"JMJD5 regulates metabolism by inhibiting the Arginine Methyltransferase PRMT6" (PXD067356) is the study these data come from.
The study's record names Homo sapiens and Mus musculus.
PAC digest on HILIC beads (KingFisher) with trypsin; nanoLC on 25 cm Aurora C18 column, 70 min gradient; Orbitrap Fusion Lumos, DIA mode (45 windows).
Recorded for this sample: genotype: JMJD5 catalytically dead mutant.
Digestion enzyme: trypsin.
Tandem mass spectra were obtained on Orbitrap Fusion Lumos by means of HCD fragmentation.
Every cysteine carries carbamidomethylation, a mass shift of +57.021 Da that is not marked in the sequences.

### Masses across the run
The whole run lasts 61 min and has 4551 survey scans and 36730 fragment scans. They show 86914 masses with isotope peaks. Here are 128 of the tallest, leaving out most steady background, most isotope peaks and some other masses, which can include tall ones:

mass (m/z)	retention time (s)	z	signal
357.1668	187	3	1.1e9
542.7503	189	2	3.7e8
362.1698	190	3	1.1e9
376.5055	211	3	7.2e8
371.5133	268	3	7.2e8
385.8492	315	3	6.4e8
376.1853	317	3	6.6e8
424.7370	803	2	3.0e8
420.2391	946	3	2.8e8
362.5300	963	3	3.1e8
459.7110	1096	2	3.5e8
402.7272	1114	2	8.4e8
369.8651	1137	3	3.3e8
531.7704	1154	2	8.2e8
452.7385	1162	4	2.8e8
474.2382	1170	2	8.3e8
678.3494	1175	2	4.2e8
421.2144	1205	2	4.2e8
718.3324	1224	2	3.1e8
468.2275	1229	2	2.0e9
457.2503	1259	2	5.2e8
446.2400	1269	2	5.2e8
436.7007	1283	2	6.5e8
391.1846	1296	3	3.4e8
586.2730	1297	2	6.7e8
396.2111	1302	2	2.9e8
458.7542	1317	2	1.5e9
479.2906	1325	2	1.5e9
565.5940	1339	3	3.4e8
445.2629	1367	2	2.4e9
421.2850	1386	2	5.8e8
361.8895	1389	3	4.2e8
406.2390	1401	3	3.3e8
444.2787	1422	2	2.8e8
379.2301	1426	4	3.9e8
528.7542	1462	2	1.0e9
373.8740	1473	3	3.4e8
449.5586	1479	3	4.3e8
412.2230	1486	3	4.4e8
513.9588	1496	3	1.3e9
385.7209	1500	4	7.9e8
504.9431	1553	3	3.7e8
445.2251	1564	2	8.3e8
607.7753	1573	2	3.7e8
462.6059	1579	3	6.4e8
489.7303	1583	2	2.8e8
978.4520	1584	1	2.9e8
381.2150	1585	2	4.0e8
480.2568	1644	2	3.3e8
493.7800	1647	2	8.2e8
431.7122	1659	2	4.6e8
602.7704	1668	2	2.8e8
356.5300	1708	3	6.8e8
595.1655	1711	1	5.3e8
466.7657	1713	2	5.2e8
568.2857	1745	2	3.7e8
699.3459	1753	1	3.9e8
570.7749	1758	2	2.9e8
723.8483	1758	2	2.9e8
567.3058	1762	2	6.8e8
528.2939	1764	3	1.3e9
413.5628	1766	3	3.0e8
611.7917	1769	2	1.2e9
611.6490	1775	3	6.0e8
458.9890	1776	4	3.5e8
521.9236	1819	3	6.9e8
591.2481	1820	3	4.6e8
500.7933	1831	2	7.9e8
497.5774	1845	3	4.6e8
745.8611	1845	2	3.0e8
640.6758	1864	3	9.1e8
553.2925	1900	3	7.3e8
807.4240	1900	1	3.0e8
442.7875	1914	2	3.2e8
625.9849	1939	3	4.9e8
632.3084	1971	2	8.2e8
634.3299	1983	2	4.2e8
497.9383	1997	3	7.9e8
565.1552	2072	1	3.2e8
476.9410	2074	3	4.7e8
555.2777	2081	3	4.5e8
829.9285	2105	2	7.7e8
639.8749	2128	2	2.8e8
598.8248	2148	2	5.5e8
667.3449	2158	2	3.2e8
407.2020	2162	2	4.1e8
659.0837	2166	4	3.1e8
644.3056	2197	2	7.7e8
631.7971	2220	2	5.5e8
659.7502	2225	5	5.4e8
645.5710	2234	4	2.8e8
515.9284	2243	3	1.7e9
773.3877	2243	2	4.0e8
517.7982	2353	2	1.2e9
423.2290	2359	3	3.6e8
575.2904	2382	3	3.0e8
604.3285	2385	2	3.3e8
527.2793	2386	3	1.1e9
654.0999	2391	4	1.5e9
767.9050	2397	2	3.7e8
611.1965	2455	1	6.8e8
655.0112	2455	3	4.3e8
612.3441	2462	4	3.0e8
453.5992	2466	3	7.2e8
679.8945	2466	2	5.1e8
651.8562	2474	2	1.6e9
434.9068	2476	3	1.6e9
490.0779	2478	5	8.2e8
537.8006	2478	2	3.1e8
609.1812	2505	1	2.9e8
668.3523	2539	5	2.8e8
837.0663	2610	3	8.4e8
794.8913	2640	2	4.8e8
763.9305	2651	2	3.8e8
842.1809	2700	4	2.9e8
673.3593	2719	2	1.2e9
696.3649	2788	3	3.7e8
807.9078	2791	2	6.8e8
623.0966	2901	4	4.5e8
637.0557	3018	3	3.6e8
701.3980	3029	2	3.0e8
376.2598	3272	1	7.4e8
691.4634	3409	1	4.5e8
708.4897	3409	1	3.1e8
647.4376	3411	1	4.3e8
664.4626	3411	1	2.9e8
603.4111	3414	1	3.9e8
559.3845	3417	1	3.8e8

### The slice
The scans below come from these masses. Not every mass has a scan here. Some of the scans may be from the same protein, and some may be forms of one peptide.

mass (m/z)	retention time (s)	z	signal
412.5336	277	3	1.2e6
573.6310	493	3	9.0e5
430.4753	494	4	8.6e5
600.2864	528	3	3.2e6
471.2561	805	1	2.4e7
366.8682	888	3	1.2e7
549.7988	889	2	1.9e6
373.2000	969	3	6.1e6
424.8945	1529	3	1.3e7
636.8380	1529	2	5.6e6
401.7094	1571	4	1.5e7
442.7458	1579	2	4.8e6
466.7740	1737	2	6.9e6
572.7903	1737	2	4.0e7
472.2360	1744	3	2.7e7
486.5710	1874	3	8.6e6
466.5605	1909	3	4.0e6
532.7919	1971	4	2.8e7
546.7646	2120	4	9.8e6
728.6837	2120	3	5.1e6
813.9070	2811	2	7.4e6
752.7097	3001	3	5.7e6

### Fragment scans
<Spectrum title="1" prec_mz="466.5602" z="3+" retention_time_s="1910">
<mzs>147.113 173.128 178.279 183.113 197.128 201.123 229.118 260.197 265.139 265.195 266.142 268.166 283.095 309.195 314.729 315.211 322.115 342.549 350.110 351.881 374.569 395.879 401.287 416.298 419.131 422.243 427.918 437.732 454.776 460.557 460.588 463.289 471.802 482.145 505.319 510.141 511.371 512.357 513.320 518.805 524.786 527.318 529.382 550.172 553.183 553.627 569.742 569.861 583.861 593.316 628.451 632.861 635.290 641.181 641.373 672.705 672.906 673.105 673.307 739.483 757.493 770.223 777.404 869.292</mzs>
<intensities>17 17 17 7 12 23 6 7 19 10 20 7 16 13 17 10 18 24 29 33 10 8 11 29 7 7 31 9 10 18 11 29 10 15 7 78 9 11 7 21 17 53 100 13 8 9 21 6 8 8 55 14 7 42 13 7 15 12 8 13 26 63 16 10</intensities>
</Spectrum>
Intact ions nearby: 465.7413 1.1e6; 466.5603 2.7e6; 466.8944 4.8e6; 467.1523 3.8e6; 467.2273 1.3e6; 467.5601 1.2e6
Interpretation: DN[Ammonia-loss]HCMEVIRLK
Estimated probability: 75%
Close rivals: nothing close
Peak identities: 529.382 -> y4, 510.141 -> b4, 770.223 -> b6, 628.451 -> y5, 641.181 -> b5, 416.298 -> y3, 350.110 -> b3, 757.493 -> y6, 201.123 -> internal-EV-CO, 569.742 -> b9++, 460.557 -> parent-H2O+++, 322.115 -> a3, 314.729 -> y5++, 147.113 -> y1, 524.786 -> y8++, 482.145 -> a4, 739.483 -> y6-H2O, 512.357 -> y4-NH3, 869.292 -> b7, 265.195 -> y4++, 511.371 -> y4-H2O, 593.316 -> y9++, 395.879 -> y9+++, 260.197 -> y2, 229.118 -> internal-EV

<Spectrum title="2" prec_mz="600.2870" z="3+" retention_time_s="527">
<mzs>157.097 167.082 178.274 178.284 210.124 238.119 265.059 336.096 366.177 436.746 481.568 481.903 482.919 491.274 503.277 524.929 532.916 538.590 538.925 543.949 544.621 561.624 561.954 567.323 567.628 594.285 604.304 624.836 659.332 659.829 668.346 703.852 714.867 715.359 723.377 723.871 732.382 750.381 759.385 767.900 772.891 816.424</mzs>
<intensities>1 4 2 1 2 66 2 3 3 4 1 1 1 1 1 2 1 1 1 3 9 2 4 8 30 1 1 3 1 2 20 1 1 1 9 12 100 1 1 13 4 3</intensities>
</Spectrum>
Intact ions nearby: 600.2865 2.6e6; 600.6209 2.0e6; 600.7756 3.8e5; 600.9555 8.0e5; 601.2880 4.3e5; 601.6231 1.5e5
Interpretation: S[Phospho]PAQSDSTTQRRTVGK
Estimated probability: 90%
Close rivals: nothing close
Peak identities: 732.382 -> y13++, 238.119 -> b3-H3PO4, 567.628 -> parent-H3PO4+++, 668.346 -> y12++, 767.900 -> y14++, 723.871 -> y13-NH3++, 544.621 -> y15+++, 723.377 -> y13-H2O++, 567.323 -> y10++, 167.082 -> b2-H3PO4, 624.836 -> y11++, 816.424 -> y15++, 336.096 -> b3, 366.177 -> b4-H3PO4, 265.059 -> b2, 759.385 -> y14-NH3++, 594.285 -> parent-H2O+++, 157.097 -> internal-VG

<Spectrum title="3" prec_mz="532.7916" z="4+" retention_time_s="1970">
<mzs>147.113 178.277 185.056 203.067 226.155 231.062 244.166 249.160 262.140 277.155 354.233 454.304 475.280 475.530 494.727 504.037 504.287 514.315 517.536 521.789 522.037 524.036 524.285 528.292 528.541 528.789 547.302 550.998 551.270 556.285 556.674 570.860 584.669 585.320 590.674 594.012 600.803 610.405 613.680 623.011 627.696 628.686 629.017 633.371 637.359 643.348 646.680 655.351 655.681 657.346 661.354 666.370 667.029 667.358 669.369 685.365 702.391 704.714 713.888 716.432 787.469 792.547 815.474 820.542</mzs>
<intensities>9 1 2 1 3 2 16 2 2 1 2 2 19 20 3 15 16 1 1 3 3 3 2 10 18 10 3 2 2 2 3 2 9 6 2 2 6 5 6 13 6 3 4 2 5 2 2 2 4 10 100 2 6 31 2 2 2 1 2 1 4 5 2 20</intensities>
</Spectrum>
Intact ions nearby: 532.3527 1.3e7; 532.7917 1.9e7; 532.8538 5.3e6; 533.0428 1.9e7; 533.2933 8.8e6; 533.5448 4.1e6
Interpretation: DDTERTNRLVLIGRNLDK
Estimated probability: 50%
Close rivals: DDTERTNRLVLLGRNLDK (50%)
The I/L forms fit the peaks equally well.
Peak identities for the leading candidate: 661.354 -> b17+++, 475.530 -> y16++++ isotope, 475.280 -> y16++++, 528.541 -> parent-NH3++++, 504.287 -> y17++++ isotope, 504.037 -> y17++++, 623.011 -> b16+++, 528.789 -> parent-NH3++++ isotope, 657.346 -> b11++, 528.292 -> parent-H2O++++, 147.113 -> y1, 600.803 -> b10++, 585.320 -> b15+++, 556.674 -> y14+++, 494.727 -> b8++, 547.302 -> b14+++, 702.391 -> y6, 570.860 -> y10++, 685.365 -> y6-NH3, 633.371 -> y16+++, 231.062 -> b2, 262.140 -> y2, 713.888 -> b12++, 815.474 -> y7, 551.270 -> b9++, 203.067 -> a2, 514.315 -> y9++

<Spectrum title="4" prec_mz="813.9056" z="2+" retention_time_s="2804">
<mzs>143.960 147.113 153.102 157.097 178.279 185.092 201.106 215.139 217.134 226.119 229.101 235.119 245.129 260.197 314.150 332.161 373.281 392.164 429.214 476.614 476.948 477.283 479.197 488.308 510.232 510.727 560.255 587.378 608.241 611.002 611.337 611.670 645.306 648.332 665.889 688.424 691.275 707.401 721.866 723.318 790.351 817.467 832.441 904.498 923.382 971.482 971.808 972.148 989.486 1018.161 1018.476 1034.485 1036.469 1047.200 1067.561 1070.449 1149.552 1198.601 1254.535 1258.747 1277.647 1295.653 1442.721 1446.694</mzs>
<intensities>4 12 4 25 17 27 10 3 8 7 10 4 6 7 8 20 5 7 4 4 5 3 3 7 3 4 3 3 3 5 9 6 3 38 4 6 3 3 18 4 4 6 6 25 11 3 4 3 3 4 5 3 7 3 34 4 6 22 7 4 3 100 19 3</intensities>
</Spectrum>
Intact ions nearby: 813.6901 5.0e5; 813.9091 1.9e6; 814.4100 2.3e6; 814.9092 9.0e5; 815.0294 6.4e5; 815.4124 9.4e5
Interpretation: SPFPMYSETVDLIK
Estimated probability: 99%
Close rivals: nothing close
Peak identities: 1295.653 -> y11, 648.332 -> y11++, 1067.561 -> y9, 185.092 -> b2, 157.097 -> a2, 904.498 -> y8, 1198.601 -> y10, 332.161 -> b3, 1442.721 -> y12, 721.866 -> y12++, 147.113 -> y1, 201.106 -> internal-PM-CO, 229.101 -> internal-PM, 217.134 -> internal-PF-CO, 314.150 -> b3-H2O, 488.308 -> y4, 1254.535 -> b11, 260.197 -> y2, 392.164 -> internal-PMY, 688.424 -> y6, 817.467 -> y7, 245.129 -> internal-PF, 373.281 -> y3, 429.214 -> b4, 723.318 -> b6, 479.197 -> internal-PMYS, 1277.647 -> y11-H2O, 560.255 -> b5, 587.378 -> y5, 608.241 -> internal-PMYSE

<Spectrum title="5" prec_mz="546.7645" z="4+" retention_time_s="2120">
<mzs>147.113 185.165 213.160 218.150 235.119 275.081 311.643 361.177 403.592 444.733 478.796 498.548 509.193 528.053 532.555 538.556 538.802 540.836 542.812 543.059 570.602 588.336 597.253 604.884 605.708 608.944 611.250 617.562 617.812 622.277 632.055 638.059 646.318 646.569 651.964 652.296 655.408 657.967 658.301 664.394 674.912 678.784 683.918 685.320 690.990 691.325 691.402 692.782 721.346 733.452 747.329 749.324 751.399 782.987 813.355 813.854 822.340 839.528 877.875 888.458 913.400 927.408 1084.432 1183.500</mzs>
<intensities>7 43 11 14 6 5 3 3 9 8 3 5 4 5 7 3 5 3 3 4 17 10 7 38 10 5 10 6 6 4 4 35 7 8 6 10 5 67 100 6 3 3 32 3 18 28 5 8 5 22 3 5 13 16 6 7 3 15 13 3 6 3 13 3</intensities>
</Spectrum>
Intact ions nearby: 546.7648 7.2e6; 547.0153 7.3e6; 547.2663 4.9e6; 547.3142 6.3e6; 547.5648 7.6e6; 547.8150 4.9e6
Interpretation: LVFDDRNYSADHYLQEAK
Estimated probability: 99%
Close rivals: nothing close
Peak identities: 658.301 -> y16+++ isotope, 657.967 -> y16+++, 185.165 -> a2, 691.325 -> y17+++ isotope, 690.990 -> y17+++, 570.602 -> b14+++, 218.150 -> y2, 751.399 -> y6, 213.160 -> b2, 588.336 -> y5, 444.733 -> y7++, 147.113 -> y1, 608.944 -> y15+++, 888.458 -> y7

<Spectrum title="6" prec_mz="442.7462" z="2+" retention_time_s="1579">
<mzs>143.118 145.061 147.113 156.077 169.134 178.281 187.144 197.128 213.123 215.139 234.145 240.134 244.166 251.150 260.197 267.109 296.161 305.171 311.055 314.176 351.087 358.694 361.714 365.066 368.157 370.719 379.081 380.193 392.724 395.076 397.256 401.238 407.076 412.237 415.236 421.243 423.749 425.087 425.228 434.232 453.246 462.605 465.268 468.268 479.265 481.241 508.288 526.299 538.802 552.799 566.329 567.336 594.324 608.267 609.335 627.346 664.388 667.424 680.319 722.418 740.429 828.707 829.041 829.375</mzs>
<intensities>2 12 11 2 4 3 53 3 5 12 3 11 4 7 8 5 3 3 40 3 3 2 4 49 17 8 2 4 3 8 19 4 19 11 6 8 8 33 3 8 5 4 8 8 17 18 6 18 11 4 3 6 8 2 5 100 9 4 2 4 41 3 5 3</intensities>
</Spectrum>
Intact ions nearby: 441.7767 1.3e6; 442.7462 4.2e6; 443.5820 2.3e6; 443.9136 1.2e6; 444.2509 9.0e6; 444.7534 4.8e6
Interpretation: [Carbamyl]-TLTEHLK
Estimated probability: 85%
Close rivals: nothing close
Peak identities: 627.346 -> y5, 740.429 -> y6, 397.256 -> y3, 481.241 -> internal-LTEH, 526.299 -> y4, 368.157 -> internal-TEH, 145.061 -> b1, 147.113 -> y1, 240.134 -> b2-H2O, 260.197 -> y2, 370.719 -> y6++, 434.232 -> parent-NH3++, 508.288 -> y4-H2O, 609.335 -> y5-H2O, 722.418 -> y6-H2O, 380.193 -> internal-EHL, 361.714 -> y6-H2O++, 314.176 -> y5++, 305.171 -> y5-H2O++

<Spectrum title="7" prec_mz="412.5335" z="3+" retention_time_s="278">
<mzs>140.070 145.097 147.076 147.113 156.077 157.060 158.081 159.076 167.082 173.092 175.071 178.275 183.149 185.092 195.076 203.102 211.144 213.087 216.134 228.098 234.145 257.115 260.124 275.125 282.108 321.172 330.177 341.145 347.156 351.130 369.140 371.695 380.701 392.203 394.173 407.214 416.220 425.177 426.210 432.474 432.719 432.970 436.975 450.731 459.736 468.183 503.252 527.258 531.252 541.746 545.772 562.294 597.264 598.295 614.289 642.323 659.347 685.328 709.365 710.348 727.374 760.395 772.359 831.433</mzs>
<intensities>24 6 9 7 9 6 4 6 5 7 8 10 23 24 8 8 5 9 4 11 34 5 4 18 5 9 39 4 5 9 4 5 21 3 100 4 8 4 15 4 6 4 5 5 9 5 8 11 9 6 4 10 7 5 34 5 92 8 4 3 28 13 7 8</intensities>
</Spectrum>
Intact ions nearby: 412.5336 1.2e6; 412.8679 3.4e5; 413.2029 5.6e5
Interpretation: ETSSATPGRDSK
Estimated probability: 99%
Close rivals: nothing close
Peak identities: 659.347 -> y6, 330.177 -> y6++, 234.145 -> y2, 380.701 -> y7++, 426.210 -> internal-PGRD, 760.395 -> y7, 562.294 -> y5, 213.087 -> b2-H2O, 459.736 -> y9++, 321.172 -> y6-H2O++, 831.433 -> y8, 203.102 -> a2, 416.220 -> y8++, 503.252 -> y10++, 147.113 -> y1, 450.731 -> y9-H2O++, 347.156 -> internal-TSSA, 642.323 -> y6-NH3, 371.695 -> y7-H2O++, 260.124 -> internal-SAT, 216.134 -> y2-H2O, 407.214 -> y8-H2O++

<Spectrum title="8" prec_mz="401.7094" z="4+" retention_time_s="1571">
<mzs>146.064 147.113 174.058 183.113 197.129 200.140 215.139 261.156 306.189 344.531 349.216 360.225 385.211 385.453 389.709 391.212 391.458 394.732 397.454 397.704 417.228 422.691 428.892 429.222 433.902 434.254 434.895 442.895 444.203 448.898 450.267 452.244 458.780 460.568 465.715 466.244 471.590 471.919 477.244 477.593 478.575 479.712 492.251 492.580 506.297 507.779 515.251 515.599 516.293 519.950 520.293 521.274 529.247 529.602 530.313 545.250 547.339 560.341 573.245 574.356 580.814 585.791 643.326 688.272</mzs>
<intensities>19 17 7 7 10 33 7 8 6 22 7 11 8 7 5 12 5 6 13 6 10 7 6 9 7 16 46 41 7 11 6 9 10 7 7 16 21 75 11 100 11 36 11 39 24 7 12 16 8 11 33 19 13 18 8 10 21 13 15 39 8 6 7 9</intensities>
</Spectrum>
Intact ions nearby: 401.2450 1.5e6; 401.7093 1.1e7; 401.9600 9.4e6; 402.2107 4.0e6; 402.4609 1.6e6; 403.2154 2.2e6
Interpretation: [Acetyl]-MNREDRNVLRMK
Estimated probability: 99%
Close rivals: nothing close
Peak identities: 477.593 -> y11+++, 442.895 -> b10+++, 479.712 -> b7++, 344.531 -> y8+++, 547.339 -> y4, 146.064 -> a1, 147.113 -> y1, 434.254 -> y3, 573.245 -> b4, 529.247 -> b8++, 397.454 -> parent-NH3++++, 545.250 -> a4, 417.228 -> y3-NH3, 458.780 -> y7++, 688.272 -> b5, 516.293 -> y8++, 530.313 -> y4-NH3, 580.814 -> y9++, 422.691 -> b6++, 444.203 -> b3, 174.058 -> b1, 507.779 -> y8-NH3++, 585.791 -> b9++, 397.704 -> parent-NH3++++ isotope, 306.189 -> y7+++, 450.267 -> y7-NH3++

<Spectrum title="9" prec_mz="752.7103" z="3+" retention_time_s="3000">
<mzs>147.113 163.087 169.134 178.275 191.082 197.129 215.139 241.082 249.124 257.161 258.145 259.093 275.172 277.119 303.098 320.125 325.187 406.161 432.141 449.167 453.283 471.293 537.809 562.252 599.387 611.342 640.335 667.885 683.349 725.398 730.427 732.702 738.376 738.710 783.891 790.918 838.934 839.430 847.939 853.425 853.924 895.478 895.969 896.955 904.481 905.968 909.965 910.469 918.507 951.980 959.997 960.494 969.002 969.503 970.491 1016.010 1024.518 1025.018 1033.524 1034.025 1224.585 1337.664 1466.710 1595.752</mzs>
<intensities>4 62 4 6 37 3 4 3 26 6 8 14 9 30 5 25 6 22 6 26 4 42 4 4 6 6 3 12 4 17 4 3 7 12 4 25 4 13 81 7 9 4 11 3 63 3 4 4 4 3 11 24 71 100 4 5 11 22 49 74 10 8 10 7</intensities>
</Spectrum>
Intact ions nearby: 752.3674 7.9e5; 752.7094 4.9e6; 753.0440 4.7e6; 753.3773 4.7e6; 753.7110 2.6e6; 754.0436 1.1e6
Interpretation: no reliable match

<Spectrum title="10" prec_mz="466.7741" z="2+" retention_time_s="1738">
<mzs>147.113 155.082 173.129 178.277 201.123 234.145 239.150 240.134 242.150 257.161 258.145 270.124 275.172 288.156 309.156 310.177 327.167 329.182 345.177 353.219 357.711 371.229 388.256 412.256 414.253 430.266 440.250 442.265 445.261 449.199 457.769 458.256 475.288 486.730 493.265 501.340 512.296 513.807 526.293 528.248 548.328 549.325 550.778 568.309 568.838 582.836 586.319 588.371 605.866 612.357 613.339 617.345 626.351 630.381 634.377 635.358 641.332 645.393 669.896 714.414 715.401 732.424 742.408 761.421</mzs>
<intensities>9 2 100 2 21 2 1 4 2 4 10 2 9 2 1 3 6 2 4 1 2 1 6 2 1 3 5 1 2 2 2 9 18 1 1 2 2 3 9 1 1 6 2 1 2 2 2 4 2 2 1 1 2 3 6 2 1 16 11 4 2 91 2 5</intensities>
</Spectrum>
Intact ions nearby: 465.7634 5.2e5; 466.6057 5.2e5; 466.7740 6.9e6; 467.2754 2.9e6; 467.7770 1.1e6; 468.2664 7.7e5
Interpretation: SLSGISLQK
Estimated probability: 99%
Close rivals: nothing close
Peak identities: 173.129 -> a2, 732.424 -> y7, 201.123 -> b2, 475.288 -> y4, 645.393 -> y6, 258.145 -> y2-NH3, 275.172 -> y2, 147.113 -> y1, 327.167 -> b4-H2O, 388.256 -> y3, 440.250 -> b5-H2O, 257.161 -> y2-H2O, 345.177 -> b4, 588.371 -> y5, 714.414 -> y7-H2O, 457.769 -> parent-H2O++, 242.150 -> internal-LQ, 288.156 -> b3, 715.401 -> y7-NH3, 329.182 -> internal-SLQ, 357.711 -> y7-H2O++, 442.265 -> internal-ISLQ, 414.253 -> y8-H2O++, 371.229 -> y3-NH3

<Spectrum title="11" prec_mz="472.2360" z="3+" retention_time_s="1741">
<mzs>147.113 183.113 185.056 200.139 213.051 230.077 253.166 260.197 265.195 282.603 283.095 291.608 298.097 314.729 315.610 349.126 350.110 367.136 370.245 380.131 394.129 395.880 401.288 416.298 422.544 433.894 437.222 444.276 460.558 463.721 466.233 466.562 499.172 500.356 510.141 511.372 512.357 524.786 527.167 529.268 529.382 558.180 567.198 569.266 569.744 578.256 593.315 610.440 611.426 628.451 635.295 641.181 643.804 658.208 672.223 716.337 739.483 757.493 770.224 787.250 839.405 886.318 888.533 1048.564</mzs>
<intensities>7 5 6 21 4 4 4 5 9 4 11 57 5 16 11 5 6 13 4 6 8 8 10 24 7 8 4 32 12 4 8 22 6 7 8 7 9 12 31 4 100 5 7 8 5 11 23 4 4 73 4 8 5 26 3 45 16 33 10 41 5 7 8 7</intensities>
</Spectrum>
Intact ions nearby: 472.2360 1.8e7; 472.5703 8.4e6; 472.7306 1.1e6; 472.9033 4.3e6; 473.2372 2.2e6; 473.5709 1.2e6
Interpretation: DNHCMEVIRLK
Estimated probability: 99%
Close rivals: nothing close
Peak identities: 529.382 -> y4, 628.451 -> y5, 787.250 -> b6, 757.493 -> y6, 527.167 -> b4, 658.208 -> b5, 416.298 -> y3, 593.315 -> y9++, 466.562 -> parent-NH3+++, 200.139 -> y3-NH3++, 314.729 -> y5++, 739.483 -> y6-H2O, 367.136 -> b3, 524.786 -> y8++, 578.256 -> b9++, 770.224 -> b6-NH3, 512.357 -> y4-NH3, 265.195 -> y4++, 510.141 -> b4-NH3, 433.894 -> y10+++, 394.129 -> b6++, 395.880 -> y9+++, 888.533 -> y7, 466.233 -> parent-H2O+++, 641.181 -> b5-NH3, 511.372 -> y4-H2O, 147.113 -> y1, 1048.564 -> y8, 886.318 -> b7, 499.172 -> a4, 350.110 -> b3-NH3, 298.097 -> internal-HC, 569.744 -> b9-NH3++, 349.126 -> b3-H2O, 260.197 -> y2, 558.180 -> internal-HCME, 370.245 -> y6-H2O++, 611.426 -> y5-NH3, 213.051 -> b2-NH3, 230.077 -> b2

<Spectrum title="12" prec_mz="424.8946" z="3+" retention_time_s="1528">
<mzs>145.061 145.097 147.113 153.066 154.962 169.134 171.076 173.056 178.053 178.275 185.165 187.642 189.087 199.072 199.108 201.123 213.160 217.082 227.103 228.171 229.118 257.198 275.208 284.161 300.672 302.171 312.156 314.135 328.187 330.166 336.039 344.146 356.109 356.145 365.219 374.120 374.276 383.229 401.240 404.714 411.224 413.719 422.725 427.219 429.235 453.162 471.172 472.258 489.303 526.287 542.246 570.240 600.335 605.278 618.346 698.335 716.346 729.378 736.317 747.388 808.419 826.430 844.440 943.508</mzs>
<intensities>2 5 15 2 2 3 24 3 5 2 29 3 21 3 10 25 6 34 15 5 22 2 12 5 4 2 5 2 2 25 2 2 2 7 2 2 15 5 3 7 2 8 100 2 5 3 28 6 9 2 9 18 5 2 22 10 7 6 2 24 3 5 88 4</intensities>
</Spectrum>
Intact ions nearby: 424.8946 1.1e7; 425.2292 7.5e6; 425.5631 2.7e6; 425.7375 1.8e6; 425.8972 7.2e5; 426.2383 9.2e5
Interpretation: TDLVPEEDVKK
Estimated probability: 99%
Close rivals: nothing close
Peak identities: 422.725 -> y7++, 844.440 -> y7, 217.082 -> b2, 185.165 -> internal-LV-CO, 471.172 -> internal-PEED, 201.123 -> internal-DL-CO, 330.166 -> b3, 747.388 -> y6, 229.118 -> internal-DL, 618.346 -> y5, 189.087 -> a2, 570.240 -> internal-PEEDV, 227.103 -> internal-PE, 374.276 -> y3, 147.113 -> y1, 275.208 -> y2, 199.108 -> internal-PE-CO, 698.335 -> internal-PEEDVK, 489.303 -> y4, 413.719 -> y7-H2O++, 356.145 -> internal-PEE, 213.160 -> internal-LV, 472.258 -> y8++, 729.378 -> y6-H2O, 600.335 -> y5-H2O, 429.235 -> b4, 228.171 -> internal-VK, 312.156 -> b3-H2O, 826.430 -> y7-H2O, 300.672 -> y5-H2O++, 943.508 -> y8, 401.240 -> a4, 199.072 -> b2-H2O, 187.642 -> y3++, 257.198 -> y2-H2O, 374.120 -> internal-EED, 328.187 -> internal-DLV, 526.287 -> b5, 302.171 -> a3, 344.146 -> internal-EDV, 411.224 -> b4-H2O, 356.109 -> internal-EED-H2O

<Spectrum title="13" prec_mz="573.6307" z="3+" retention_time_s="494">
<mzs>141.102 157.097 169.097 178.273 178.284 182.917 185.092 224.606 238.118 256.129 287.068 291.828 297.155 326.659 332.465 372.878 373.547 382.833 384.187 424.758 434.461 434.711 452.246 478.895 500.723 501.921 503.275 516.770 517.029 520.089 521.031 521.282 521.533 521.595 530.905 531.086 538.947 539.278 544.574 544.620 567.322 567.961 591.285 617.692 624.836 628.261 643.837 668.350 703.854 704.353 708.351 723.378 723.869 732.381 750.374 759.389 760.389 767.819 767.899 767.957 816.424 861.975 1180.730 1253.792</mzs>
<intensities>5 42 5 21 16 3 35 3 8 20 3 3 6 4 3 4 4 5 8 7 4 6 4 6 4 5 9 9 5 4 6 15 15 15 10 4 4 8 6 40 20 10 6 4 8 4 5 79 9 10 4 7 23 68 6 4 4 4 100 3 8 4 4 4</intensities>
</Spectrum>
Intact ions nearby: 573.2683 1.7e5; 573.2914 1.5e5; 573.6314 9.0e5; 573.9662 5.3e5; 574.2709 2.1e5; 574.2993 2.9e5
Relative to scan 2, this peptide measures about 79.97 Da lighter. Recurring here: that scan's y10++, y11++, y12++, y13++, y14++, y15++ and y15+++. Shifted by that mass: scan 2's b2 to 185.092, b3 to 256.129.
Interpretation: SPAQSDSTTQRRTVGK
Estimated probability: 90%
Close rivals: nothing close
Peak identities: 767.899 -> y14++, 668.350 -> y12++, 732.381 -> y13++, 157.097 -> a2, 544.620 -> y15+++, 185.092 -> b2, 723.869 -> y13-NH3++, 256.129 -> b3, 567.322 -> y10++, 238.118 -> b3-H2O, 624.836 -> y11++, 384.187 -> b4, 816.424 -> y15++, 723.378 -> y13-H2O++, 297.155 -> internal-PAQ, 169.097 -> internal-PA, 141.102 -> internal-PA-CO, 759.389 -> y14-NH3++

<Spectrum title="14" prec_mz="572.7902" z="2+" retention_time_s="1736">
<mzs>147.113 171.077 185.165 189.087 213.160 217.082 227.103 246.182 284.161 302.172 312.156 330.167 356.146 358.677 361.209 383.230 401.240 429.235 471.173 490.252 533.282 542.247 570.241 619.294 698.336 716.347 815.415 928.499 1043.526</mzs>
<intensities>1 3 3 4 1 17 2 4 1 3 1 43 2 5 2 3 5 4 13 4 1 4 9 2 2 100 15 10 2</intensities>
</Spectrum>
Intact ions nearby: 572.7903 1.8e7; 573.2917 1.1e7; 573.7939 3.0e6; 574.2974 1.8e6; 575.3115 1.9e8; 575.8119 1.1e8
Compared with scan 12, this peptide measures about 128.10 Da lighter. Recurring here: that scan's b2, b3, b4 and y1. Moved by the same mass: that scan's y3 to 246.182 (y2 here), y4 to 361.209 (y3 here), y5 to 490.252 (y4 here), y6 to 619.294 (y5 here), y7 to 716.347 (y6 here).
Interpretation: TDLVPEEDVK
Estimated probability: 99%
Close rivals: nothing close
Peak identities: 716.347 -> y6, 330.167 -> b3, 217.082 -> b2, 815.415 -> y7, 471.173 -> internal-PEED, 928.499 -> y8, 570.241 -> internal-PEEDV, 358.677 -> y6++, 401.240 -> a4, 429.235 -> b4, 189.087 -> a2, 490.252 -> y4, 246.182 -> y2, 185.165 -> internal-LV-CO, 302.172 -> a3, 356.146 -> internal-PEE, 698.336 -> y6-H2O, 361.209 -> y3, 619.294 -> y5, 227.103 -> internal-PE, 1043.526 -> y9, 312.156 -> b3-H2O, 213.160 -> internal-LV, 147.113 -> y1

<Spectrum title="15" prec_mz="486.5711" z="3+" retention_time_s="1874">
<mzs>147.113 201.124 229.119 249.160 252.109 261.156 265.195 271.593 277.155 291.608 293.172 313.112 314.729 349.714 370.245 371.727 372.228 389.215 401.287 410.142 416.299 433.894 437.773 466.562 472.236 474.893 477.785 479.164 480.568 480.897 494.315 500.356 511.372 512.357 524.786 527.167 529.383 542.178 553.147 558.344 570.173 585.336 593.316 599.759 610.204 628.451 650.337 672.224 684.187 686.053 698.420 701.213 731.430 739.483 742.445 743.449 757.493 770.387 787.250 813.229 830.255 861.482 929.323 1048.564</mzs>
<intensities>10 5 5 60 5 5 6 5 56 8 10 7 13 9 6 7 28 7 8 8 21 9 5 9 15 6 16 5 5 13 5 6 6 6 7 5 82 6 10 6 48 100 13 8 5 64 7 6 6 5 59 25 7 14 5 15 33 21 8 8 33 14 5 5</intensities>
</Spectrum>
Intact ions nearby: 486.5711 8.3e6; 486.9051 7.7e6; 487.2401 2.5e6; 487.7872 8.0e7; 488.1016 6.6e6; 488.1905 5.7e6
Compared with scan 11, the neutral mass is about 43.01 Da heavier. Recurring here: that scan's y4++, y5, y5++, y6, y8, y8++, y9++ and y10+++. Shifted by that mass: scan 11's b3 to 410.142, b4 to 570.173, b5 to 701.213, b6 to 830.255, b7 to 929.323.
Interpretation: [Carbamyl]-DNHCMEVIRLK
Estimated probability: 85%
Close rivals: nothing close
Peak identities: 529.383 -> y4, 628.451 -> y5, 570.173 -> b4, 757.493 -> y6, 830.255 -> b6, 701.213 -> b5, 416.299 -> y3, 739.483 -> y6-H2O, 480.897 -> parent-NH3+++, 314.729 -> y5++, 593.316 -> y9++, 553.147 -> b4-NH3, 147.113 -> y1, 433.894 -> y10+++, 599.759 -> b9++, 410.142 -> b3, 813.229 -> b6-NH3, 524.786 -> y8++, 650.337 -> y10++, 684.187 -> b5-NH3, 370.245 -> y6-H2O++, 265.195 -> y4++, 512.357 -> y4-NH3, 542.178 -> a4, 511.372 -> y4-H2O, 229.119 -> internal-EV, 929.323 -> b7, 480.568 -> parent-H2O+++, 1048.564 -> y8, 252.109 -> internal-NH, 201.124 -> internal-EV-CO

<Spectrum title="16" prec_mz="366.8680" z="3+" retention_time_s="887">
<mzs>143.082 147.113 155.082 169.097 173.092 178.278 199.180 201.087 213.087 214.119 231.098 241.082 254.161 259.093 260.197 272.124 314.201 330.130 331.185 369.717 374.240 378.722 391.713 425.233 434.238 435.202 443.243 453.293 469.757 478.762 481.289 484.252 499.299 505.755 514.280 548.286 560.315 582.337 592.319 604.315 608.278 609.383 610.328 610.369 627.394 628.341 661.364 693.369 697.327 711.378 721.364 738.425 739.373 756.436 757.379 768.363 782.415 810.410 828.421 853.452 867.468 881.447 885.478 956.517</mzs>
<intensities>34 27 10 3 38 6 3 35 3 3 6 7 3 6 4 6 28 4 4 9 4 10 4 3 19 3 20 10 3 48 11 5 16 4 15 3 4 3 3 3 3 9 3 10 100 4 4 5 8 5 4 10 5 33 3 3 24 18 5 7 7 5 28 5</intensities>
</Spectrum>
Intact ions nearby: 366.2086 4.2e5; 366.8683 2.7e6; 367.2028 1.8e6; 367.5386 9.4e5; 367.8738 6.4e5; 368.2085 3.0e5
Interpretation: AAAEEPRGGLK
Estimated probability: 99%
Close rivals: nothing close
Peak identities: 627.394 -> y6, 478.762 -> y9++, 173.092 -> internal-AE-CO, 201.087 -> internal-AE, 143.082 -> b2, 756.436 -> y7, 885.478 -> y8, 314.201 -> y6++, 147.113 -> y1, 443.243 -> y8++, 434.238 -> y8-H2O++, 514.280 -> y10++, 481.289 -> internal-PRGGL, 738.425 -> y7-H2O, 610.369 -> y6-NH3, 378.722 -> y7++, 369.717 -> y7-H2O++, 867.468 -> y8-H2O, 241.082 -> internal-EE-H2O, 272.124 -> internal-AAE, 231.098 -> internal-EE-CO, 259.093 -> internal-EE, 956.517 -> y9, 374.240 -> y4, 260.197 -> y2, 330.130 -> internal-AEE, 469.757 -> y9-H2O++, 254.161 -> internal-PR, 214.119 -> b3

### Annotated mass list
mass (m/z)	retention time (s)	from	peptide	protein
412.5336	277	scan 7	ETSSATPGRDSK	AFF4
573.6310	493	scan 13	SPAQSDSTTQRRTVGK	AFF4
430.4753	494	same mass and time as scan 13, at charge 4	SPAQSDSTTQRRTVGK	AFF4
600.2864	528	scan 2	S[Phospho]PAQSDSTTQRRTVGK	AFF4
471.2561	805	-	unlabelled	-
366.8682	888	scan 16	AAAEEPRGGLK	AFF4
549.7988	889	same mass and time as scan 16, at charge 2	AAAEEPRGGLK	AFF4
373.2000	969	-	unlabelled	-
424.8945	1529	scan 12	TDLVPEEDVKK	ZNG1A (or a close relative)
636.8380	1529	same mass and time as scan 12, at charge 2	TDLVPEEDVKK	ZNG1A (or a close relative)
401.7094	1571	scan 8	[Acetyl]-MNREDRNVLRMK	AFF4
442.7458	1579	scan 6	[Carbamyl]-TLTEHLK	AFF4
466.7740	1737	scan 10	SLSGISLQK	ZNG1A (or a close relative)
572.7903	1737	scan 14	TDLVPEEDVK	ZNG1A (or a close relative)
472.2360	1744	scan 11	DNHCMEVIRLK	ZNG1A (or a close relative)
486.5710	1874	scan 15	[Carbamyl]-DNHCMEVIRLK	ZNG1A (or a close relative)
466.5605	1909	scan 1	DN[Ammonia-loss]HCMEVIRLK (uncertain)	ZNG1A (or a close relative), if the peptide is right
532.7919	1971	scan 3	DDTERTNRLVLIGRNLDK (I or L uncertain)	ZNG1A (or a close relative)
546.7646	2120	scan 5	LVFDDRNYSADHYLQEAK	AFF4
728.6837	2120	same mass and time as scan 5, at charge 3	LVFDDRNYSADHYLQEAK	AFF4
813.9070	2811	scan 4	SPFPMYSETVDLIK	AFF4
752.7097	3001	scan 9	unlabelled	-

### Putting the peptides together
- Scans 2, 4, 5, 6, 7, 8, 13 and 16: 7 peptides of AF4/FMR2 family member 4 (AFF4, Q9UHB7). These scans cover residues 1-12, 523-534, 549-564, 573-583, 906-923, 965-978 and 1027-1033 of its 1163 residues.
- Scans 3, 10, 11, 12, 14 and 15: 5 peptides of Zinc-regulated GTPase metalloprotein activator 1A (ZNG1A, Q9BRT8). These scans cover residues 205-215, 250-258, 307-317 and 349-366 of its 395 residues. Each could also come from a close relative. Scan 1 may belong here too.